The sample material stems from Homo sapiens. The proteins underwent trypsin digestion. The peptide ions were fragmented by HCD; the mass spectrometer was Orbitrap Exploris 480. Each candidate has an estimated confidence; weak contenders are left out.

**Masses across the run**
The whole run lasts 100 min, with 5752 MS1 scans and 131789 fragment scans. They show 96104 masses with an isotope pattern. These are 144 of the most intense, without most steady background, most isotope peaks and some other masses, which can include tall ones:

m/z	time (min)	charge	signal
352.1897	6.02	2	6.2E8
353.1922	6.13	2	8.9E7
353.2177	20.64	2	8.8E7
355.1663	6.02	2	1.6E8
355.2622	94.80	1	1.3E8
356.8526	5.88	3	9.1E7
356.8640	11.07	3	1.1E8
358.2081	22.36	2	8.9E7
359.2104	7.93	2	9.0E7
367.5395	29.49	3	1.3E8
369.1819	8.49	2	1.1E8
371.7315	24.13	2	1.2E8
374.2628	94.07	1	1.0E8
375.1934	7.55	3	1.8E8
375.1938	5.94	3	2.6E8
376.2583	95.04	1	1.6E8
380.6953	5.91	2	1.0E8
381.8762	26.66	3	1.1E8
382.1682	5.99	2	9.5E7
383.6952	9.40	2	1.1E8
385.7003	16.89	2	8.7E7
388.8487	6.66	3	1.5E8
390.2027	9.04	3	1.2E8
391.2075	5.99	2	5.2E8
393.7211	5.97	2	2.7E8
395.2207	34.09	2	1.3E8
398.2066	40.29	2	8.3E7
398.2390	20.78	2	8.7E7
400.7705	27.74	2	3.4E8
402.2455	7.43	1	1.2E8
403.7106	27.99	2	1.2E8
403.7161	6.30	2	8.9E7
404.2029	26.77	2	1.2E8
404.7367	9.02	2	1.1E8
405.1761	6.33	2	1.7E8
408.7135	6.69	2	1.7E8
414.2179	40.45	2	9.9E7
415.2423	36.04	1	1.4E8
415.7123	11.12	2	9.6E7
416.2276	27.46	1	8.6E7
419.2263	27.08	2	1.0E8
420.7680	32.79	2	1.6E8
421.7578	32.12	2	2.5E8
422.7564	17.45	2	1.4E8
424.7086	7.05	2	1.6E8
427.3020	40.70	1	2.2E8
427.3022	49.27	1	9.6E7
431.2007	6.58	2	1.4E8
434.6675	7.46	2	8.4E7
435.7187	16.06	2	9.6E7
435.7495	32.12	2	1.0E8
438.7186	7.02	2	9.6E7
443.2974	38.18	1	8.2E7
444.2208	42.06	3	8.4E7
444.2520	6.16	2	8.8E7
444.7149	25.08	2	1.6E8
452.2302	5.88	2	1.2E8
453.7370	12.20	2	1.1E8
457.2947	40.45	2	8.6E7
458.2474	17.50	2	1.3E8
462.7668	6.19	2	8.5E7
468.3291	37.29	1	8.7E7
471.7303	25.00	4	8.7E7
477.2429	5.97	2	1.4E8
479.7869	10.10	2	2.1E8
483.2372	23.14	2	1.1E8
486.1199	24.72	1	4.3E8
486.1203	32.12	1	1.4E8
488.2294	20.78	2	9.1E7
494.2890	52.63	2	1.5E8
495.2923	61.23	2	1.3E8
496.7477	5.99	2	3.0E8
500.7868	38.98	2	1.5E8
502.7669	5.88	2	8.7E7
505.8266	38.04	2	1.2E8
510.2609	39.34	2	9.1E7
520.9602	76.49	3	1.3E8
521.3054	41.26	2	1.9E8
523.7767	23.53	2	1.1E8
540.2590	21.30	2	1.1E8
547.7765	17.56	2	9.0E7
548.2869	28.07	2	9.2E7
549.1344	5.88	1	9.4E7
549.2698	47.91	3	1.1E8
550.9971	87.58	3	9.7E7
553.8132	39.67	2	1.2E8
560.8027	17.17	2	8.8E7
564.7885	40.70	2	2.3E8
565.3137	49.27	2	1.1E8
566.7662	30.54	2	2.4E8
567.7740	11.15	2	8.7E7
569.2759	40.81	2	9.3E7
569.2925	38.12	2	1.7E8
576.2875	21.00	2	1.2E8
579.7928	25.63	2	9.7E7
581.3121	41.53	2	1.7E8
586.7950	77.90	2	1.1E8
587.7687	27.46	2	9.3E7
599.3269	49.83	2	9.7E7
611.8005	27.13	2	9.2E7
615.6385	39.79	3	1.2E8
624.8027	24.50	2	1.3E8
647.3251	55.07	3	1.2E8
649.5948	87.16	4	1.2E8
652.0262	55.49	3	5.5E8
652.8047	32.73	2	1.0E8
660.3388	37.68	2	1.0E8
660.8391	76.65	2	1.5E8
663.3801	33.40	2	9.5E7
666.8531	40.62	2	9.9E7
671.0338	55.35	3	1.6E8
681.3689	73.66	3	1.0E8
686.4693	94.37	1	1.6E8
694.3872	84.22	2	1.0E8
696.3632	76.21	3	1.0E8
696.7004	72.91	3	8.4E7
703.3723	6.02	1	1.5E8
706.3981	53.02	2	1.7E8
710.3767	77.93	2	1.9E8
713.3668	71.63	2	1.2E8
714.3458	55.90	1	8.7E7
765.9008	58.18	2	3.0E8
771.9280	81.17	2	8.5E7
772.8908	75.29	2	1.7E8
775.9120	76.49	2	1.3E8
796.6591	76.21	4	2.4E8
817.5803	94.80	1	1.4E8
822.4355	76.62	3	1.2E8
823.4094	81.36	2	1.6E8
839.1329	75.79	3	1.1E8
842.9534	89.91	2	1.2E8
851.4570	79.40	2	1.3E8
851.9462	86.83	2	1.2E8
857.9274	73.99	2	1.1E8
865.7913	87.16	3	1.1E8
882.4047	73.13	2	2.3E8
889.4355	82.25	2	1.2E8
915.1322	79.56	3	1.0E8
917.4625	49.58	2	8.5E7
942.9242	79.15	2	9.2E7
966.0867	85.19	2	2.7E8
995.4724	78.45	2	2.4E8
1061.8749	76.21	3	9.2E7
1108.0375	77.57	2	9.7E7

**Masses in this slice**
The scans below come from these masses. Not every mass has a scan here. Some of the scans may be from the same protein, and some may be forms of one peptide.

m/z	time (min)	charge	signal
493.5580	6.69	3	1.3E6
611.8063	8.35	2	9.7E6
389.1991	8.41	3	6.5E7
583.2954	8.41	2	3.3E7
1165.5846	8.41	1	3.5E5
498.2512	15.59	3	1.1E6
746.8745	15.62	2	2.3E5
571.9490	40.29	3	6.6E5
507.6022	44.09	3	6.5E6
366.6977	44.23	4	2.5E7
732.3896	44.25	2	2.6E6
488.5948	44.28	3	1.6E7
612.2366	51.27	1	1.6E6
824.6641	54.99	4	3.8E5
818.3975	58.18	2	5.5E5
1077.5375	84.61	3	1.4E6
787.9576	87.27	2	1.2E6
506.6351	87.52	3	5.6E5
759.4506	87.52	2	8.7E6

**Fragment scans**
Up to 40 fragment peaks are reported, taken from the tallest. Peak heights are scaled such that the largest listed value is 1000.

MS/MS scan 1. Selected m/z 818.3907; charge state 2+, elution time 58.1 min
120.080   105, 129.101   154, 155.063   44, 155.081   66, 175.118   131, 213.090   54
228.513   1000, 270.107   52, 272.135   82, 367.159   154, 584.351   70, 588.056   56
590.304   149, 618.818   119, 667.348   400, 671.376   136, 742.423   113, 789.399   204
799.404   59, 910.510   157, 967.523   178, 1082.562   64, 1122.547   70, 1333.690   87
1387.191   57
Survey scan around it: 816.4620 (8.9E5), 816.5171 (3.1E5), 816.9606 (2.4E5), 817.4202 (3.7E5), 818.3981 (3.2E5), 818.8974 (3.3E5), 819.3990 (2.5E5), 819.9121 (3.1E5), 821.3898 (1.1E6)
Likeliest peptide: (ac)-MEPGPDGPAASGPAAIR
Conf.: 99%
Next best: n/a
Labelled peaks:
| m/z | ion |
|---|---|
| 175.12 | y1 |
| 584.35 | y6 |
| 671.38 | y7 |
| 742.42 | y8 |
| 910.51 | y10 |
| 967.52 | y11 |
| 1082.56 | y12 |
| 590.30 | y13++ |
| 618.82 | y14++ |
| 1333.69 | y15 |
| 667.35 | y15++ |
| 155.08 | int(PG) |
| 270.11 | int(GPD) |
| 367.16 | int(PGPD) |

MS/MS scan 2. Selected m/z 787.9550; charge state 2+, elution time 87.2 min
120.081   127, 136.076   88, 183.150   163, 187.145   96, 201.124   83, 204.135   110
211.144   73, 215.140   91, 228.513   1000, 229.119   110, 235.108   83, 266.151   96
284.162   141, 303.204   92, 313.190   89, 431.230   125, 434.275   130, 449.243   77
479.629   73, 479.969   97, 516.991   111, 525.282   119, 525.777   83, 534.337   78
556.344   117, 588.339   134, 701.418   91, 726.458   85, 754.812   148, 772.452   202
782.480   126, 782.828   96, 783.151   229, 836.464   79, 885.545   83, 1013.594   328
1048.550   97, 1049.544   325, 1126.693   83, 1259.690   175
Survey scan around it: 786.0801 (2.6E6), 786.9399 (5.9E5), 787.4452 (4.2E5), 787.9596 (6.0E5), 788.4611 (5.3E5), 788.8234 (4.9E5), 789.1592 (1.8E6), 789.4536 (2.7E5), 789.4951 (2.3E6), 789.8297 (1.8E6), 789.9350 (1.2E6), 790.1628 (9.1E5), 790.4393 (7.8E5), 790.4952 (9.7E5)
Likeliest peptide: unassigned

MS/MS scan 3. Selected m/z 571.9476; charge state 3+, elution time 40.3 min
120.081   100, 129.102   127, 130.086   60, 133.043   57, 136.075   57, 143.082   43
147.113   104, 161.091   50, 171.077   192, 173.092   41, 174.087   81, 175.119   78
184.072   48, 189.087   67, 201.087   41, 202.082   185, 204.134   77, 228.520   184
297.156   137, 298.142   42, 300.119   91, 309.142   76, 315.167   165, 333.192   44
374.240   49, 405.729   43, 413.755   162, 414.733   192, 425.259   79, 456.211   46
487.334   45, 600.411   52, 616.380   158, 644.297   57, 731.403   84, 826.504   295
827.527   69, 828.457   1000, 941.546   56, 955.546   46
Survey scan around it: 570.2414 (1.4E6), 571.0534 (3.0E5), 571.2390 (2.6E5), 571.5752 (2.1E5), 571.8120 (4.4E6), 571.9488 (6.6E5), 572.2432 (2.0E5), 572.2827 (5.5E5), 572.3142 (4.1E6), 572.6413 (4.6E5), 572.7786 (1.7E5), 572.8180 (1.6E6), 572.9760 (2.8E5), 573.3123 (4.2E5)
Likeliest peptide: EALLSSAVDH(cam)GSDEVK
Conf.: 15%
Next best: EALLSSAVDHGSD(cam)EVK, 10%; EALLSSAVD(cam)HGSDEVK, 10%; EALLSSAVDHGSDE(cam)VK, 5%
Labelled peaks for the leading candidate:
| m/z | ion |
|---|---|
| 147.11 | y1 |
| 644.30 | y12++ |
| 201.09 | b2 |
| 129.10 | y1-H2O |
| 130.09 | y1-NH3 |
| 309.14 | y6-NH3++ |
| 173.09 | a2 |

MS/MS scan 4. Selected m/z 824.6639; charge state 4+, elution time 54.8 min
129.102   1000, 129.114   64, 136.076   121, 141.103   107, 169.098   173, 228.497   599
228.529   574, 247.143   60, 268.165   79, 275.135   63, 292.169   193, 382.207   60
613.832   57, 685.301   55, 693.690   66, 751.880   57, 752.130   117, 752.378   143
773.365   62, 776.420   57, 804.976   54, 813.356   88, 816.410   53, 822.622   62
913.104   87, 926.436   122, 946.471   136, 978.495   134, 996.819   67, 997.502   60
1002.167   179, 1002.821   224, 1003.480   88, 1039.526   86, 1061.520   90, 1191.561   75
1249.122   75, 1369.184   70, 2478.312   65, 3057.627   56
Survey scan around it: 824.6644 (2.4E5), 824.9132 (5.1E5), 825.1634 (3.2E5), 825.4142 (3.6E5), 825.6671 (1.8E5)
Likeliest peptide: YKPAVNQIEC(cam)HPYLTQEK(cam)LIQYC(cam)QSK
Conf.: 25%
Next best: YKPAVNQIEC(cam)HPYLTQE(cam)KLIQYC(cam)QSK, 10%
Labelled peaks for the leading candidate:
| m/z | ion |
|---|---|
| 685.30 | y5 |
| 813.36 | y6 |
| 926.44 | y7 |
| 1039.53 | y8 |
| 978.50 | y15++ |
| 1191.56 | y18++ |
| 1369.18 | y21++ |
| 913.10 | y21+++ |
| 1002.17 | y24+++ |
| 292.17 | b2 |
| 129.10 | y1-H2O |
| 275.14 | b2-NH3 |
| 268.17 | int(PAV) |
| 382.21 | int(PAVN) |
| 136.08 | Y immonium |

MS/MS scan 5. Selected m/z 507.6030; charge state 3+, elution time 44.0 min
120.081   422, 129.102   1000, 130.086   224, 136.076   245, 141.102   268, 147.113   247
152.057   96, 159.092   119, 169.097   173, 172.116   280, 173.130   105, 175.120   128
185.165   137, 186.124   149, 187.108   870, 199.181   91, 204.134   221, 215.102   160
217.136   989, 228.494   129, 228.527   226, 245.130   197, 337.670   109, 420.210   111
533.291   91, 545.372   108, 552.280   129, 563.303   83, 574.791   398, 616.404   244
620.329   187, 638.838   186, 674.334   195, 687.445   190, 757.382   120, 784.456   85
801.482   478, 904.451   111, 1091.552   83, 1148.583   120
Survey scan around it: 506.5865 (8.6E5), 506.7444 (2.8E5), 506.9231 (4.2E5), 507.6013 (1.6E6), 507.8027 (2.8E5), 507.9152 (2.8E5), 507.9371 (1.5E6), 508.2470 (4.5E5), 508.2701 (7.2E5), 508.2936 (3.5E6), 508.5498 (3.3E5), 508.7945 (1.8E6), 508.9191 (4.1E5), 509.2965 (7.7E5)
Likeliest peptide: MIKPFFHSLSE(cam)K
Conf.: 65%
Next best: MIKPFFHSLSEK(cam), 5%
Labelled peaks for the leading candidate:
| m/z | ion |
|---|---|
| 147.11 | y1 |
| 420.21 | y3 |
| 533.29 | y4 |
| 620.33 | y5 |
| 757.38 | y6 |
| 904.45 | y7 |
| 1148.58 | y9 |
| 574.79 | y9++ |
| 638.84 | y10++ |
| 245.13 | b2 |
| 129.10 | y1-H2O |
| 130.09 | y1-NH3 |
| 217.14 | a2 |
| 120.08 | F immonium |

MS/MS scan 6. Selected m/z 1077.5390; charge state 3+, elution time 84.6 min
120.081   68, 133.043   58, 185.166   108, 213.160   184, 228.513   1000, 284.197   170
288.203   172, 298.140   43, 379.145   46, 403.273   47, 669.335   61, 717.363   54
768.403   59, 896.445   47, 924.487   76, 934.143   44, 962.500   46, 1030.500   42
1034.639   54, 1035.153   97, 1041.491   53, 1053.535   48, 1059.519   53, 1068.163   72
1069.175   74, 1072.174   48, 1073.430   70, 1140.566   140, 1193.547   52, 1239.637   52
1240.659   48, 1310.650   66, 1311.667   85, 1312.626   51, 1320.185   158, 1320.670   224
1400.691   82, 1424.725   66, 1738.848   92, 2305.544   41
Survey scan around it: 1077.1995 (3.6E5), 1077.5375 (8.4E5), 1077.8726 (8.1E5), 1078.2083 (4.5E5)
Likeliest peptide: LVAFC(cam)PFASSQVALENANAVSEGVVHEDLR via the M+1 peak
Conf.: 65%
Next best: LVAFC(cam)PFASSQ(deam)VALENANAVSEGVVHEDLR, 15%; LVAFC(cam)PFASSQVALEN(deam)ANAVSEGVVHEDLR, 5%
Labelled peaks for the leading candidate:
| m/z | ion |
|---|---|
| 288.20 | y2 |
| 669.34 | y5 |
| 768.40 | y6 |
| 924.49 | y8 |
| 1053.54 | y9 |
| 1140.57 | y10 |
| 1239.64 | y11 |
| 1424.73 | y13 |
| 1738.85 | y16 |
| 213.16 | b2 |
| 284.20 | b3 |
| 185.17 | a2 |
| 379.15 | int(AFC(cam)) |
| 120.08 | F immonium |
| 133.04 | C(cam) immonium |

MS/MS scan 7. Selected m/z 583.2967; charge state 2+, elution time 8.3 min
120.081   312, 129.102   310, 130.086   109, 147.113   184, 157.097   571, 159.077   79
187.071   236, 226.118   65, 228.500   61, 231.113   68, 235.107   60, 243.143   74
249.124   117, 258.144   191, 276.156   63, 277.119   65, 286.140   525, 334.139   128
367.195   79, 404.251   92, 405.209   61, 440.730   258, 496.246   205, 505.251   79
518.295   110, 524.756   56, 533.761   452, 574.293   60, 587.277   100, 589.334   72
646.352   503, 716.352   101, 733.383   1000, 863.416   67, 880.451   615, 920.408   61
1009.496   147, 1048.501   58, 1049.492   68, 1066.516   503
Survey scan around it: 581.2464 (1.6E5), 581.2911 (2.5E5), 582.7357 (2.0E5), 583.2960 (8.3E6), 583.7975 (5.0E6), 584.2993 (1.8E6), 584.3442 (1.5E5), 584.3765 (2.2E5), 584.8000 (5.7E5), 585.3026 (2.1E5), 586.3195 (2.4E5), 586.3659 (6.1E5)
Likeliest peptide: VGEFSGANKEK
Conf.: 99%
Next best: n/a
Labelled peaks:
| m/z | ion |
|---|---|
| 147.11 | y1 |
| 276.16 | y2 |
| 404.25 | y3 |
| 518.30 | y4 |
| 589.33 | y5 |
| 646.35 | y6 |
| 733.38 | y7 |
| 367.20 | y7++ |
| 880.45 | y8 |
| 440.73 | y8++ |
| 1009.50 | y9 |
| 505.25 | y9++ |
| 1066.52 | y10 |
| 533.76 | y10++ |
| 157.10 | b2 |
| 286.14 | b3 |
| 130.09 | y1-NH3 |
| 716.35 | y7-NH3 |
| 496.25 | y9-H2O++ |
| 1048.50 | y10-H2O |
| 1049.49 | y10-NH3 |
| 524.76 | y10-H2O++ |
| 129.10 | a2 |
| 258.14 | a3 |
| 574.29 | parent-H2O++ |
| 159.08 | int(GE-CO) |
| 187.07 | int(GE) |
| 235.11 | int(FS) |
| 243.14 | int(NK) |
| 249.12 | int(EF-CO) |
| 277.12 | int(EF) |
| 334.14 | int(GEF) |
| 120.08 | F immonium |

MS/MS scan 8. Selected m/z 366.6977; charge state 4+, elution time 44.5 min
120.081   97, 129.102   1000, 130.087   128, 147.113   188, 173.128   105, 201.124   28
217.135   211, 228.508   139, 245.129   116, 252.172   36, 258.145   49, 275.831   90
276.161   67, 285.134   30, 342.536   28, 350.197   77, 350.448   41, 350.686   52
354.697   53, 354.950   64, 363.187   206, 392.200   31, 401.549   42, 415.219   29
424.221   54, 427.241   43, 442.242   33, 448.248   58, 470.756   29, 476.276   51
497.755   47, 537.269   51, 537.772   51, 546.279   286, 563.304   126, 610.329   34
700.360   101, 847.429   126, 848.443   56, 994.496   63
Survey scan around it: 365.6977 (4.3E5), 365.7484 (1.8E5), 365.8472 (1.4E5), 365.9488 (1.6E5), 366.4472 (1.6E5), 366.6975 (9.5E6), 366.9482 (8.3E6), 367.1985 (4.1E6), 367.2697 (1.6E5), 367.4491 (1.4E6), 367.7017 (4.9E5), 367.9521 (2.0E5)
Likeliest peptide: MIKPFFHSLSEK
Conf.: 99%
Next best: n/a
Labelled peaks:
| m/z | ion |
|---|---|
| 147.11 | y1 |
| 276.16 | y2 |
| 363.19 | y3 |
| 476.28 | y4 |
| 563.30 | y5 |
| 700.36 | y6 |
| 350.69 | y6++ |
| 847.43 | y7 |
| 424.22 | y7++ |
| 994.50 | y8 |
| 497.76 | y8++ |
| 546.28 | y9++ |
| 610.33 | y10++ |
| 245.13 | b2 |
| 129.10 | y1-H2O |
| 130.09 | y1-NH3 |
| 258.15 | y2-H2O |
| 415.22 | y7-H2O++ |
| 537.27 | y9-H2O++ |
| 537.77 | y9-NH3++ |
| 442.24 | b7-H2O++ |
| 217.14 | a2 |
| 173.13 | int(SL-CO) |
| 201.12 | int(SL) |
| 285.13 | int(FH) |
| 392.20 | int(PFF) |
| 120.08 | F immonium |

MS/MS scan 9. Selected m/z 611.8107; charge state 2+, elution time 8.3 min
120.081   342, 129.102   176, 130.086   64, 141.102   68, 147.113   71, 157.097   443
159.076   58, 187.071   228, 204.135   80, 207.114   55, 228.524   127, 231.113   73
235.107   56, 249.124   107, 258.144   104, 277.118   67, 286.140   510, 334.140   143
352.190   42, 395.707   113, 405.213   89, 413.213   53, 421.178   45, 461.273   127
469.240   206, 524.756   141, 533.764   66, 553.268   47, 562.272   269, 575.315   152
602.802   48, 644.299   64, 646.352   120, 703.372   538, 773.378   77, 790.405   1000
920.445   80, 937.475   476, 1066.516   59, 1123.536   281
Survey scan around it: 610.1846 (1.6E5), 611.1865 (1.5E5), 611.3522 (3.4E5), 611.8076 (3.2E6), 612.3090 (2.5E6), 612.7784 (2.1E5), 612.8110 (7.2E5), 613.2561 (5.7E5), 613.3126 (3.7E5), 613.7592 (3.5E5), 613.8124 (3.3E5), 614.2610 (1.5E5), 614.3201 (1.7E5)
Relative to scan 7, this peptide measures about 57.03 Da heavier. Recurring here: scan 7's b2, b3 and y1. Moved by the same mass: that scan's y3 to 461.27, y4 to 575.32, y5 to 646.35, y6 to 703.37, y7 to 790.41.
Likeliest peptide: VGEFSGANK(cam)EK
Conf.: 70%
Next best: n/a
Labelled peaks:
| m/z | ion |
|---|---|
| 147.11 | y1 |
| 461.27 | y3 |
| 575.32 | y4 |
| 646.35 | y5 |
| 703.37 | y6 |
| 352.19 | y6++ |
| 790.41 | y7 |
| 395.71 | y7++ |
| 937.48 | y8 |
| 469.24 | y8++ |
| 1066.52 | y9 |
| 533.76 | y9++ |
| 1123.54 | y10 |
| 562.27 | y10++ |
| 157.10 | b2 |
| 286.14 | b3 |
| 130.09 | y1-NH3 |
| 773.38 | y7-NH3 |
| 920.45 | y8-NH3 |
| 524.76 | y9-H2O++ |
| 553.27 | y10-H2O++ |
| 129.10 | a2 |
| 258.14 | a3 |
| 602.80 | parent-H2O++ |
| 159.08 | int(GE-CO) |
| 187.07 | int(GE) |
| 207.11 | int(FS-CO) |
| 235.11 | int(FS) |
| 249.12 | int(EF-CO) |
| 277.12 | int(EF) |
| 334.14 | int(GEF) |
| 120.08 | F immonium |

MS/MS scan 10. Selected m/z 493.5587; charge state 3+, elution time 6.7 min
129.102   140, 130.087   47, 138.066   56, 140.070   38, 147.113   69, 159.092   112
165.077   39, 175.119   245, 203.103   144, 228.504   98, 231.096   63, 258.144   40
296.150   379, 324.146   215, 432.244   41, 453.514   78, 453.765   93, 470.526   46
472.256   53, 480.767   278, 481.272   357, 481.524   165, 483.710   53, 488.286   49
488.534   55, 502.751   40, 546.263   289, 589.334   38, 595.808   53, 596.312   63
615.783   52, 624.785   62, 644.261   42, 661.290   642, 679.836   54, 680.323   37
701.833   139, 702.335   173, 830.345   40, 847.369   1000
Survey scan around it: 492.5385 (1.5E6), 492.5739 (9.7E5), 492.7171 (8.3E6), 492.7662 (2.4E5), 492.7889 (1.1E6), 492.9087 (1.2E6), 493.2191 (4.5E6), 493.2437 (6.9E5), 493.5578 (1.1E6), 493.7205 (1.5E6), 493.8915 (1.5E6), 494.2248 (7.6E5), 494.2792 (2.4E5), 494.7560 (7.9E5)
Likeliest peptide: TEEDSEEVREQK
Conf.: 90%
Next best: n/a
Labelled peaks:
| m/z | ion |
|---|---|
| 147.11 | y1 |
| 502.75 | y8++ |
| 624.79 | y10++ |
| 231.10 | b2 |
| 129.10 | y1-H2O |
| 130.09 | y1-NH3 |
| 258.14 | y2-NH3 |
| 615.78 | y10-H2O++ |
| 203.10 | a2 |

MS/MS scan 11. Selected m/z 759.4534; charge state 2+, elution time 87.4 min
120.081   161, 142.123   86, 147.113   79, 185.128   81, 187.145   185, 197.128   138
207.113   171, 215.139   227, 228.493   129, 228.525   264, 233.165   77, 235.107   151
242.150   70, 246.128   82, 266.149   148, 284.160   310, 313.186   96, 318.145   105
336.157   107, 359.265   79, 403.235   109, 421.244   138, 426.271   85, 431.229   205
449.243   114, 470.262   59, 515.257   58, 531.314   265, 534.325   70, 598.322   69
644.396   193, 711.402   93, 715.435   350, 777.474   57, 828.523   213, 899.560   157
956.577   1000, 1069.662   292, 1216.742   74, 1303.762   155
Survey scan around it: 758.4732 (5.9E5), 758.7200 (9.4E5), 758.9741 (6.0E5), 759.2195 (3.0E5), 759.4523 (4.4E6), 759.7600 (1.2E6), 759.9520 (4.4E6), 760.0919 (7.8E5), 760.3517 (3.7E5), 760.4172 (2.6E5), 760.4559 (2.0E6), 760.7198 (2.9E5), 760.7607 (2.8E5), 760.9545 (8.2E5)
Likeliest peptide: LTSFIGAIAIGDLVK
Conf.: 99%
Next best: n/a
Labelled peaks:
| m/z | ion |
|---|---|
| 147.11 | y1 |
| 359.27 | y3 |
| 531.31 | y5 |
| 644.40 | y6 |
| 715.44 | y7 |
| 828.52 | y8 |
| 899.56 | y9 |
| 956.58 | y10 |
| 1069.66 | y11 |
| 1216.74 | y12 |
| 1303.76 | y13 |
| 215.14 | b2 |
| 449.24 | b4 |
| 197.13 | b2-H2O |
| 284.16 | b3-H2O |
| 431.23 | b4-H2O |
| 187.15 | a2 |
| 421.24 | a4 |
| 185.13 | int(AI) |
| 207.11 | int(SF-CO) |
| 235.11 | int(SF) |
| 242.15 | int(IGA) |
| 313.19 | int(GAIA) |
| 318.15 | int(TSF-H2O) |
| 336.16 | int(TSF) |
| 120.08 | F immonium |

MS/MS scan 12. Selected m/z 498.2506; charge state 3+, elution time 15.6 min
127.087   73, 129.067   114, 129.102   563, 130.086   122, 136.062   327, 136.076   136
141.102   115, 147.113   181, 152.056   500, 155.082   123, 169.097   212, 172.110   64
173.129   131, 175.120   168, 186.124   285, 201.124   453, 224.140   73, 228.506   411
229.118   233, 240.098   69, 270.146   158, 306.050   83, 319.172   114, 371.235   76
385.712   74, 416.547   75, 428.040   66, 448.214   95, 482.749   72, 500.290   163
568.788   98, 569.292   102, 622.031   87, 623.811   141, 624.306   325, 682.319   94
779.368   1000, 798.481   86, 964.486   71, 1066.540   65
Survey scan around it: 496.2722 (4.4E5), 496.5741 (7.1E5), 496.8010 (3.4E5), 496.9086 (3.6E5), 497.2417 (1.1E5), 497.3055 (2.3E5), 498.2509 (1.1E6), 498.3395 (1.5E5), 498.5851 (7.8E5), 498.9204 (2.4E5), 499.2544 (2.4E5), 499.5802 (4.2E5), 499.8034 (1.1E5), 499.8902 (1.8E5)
Likeliest peptide: VEQATK(cam)PSFESGR
Conf.: 90%
Next best: n/a
Labelled peaks:
| m/z | ion |
|---|---|
| 175.12 | y1 |
| 319.17 | y3 |
| 448.21 | y4 |
| 682.32 | y6 |
| 779.37 | y7 |
| 964.49 | y8 |
| 482.75 | y8++ |
| 568.79 | y10++ |
| 229.12 | b2 |
| 623.81 | y11-H2O++ |
| 624.31 | y11-NH3++ |
| 201.12 | a2 |
| 569.29 | y10++ iso1 |

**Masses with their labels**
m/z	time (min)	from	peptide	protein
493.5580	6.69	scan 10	TEEDSEEVREQK	CDC37
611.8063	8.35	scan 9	VGEFSGANK(cam)EK (uncertain)	TXN, if the peptide is right
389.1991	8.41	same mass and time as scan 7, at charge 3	VGEFSGANKEK	TXN
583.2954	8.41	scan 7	VGEFSGANKEK	TXN
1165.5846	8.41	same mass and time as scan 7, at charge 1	VGEFSGANKEK	TXN
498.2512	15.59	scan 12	VEQATK(cam)PSFESGR	RBMX
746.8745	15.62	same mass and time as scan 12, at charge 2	VEQATK(cam)PSFESGR	RBMX
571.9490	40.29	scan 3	EALLSSAVDH(cam)GSDEVK (only a guess)	CCT2, if the peptide is right
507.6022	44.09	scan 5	MIKPFFHSLSE(cam)K (uncertain)	TXN, if the peptide is right
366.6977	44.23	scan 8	MIKPFFHSLSEK	TXN
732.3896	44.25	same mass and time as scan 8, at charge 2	MIKPFFHSLSEK	TXN
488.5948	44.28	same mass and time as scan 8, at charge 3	MIKPFFHSLSEK	TXN
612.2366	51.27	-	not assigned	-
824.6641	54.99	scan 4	YKPAVNQIEC(cam)HPYLTQEK(cam)LIQYC(cam)QSK (only a guess)	AKR1B1, if the peptide is right
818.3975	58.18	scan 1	(ac)-MEPGPDGPAASGPAAIR	SRM
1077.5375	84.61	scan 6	LVAFC(cam)PFASSQVALENANAVSEGVVHEDLR via the M+1 peak (modification uncertain)	NOP56
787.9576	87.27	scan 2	not assigned	-
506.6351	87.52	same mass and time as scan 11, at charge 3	LTSFIGAIAIGDLVK	CCT2
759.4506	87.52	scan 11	LTSFIGAIAIGDLVK	CCT2

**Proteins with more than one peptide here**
- Scans 7 and 8: 2 peptides of Thioredoxin (TXN, P10599). These scans cover residues 37-48 and 86-96 of its 105 residues. Scans 5 and 9 may belong here too.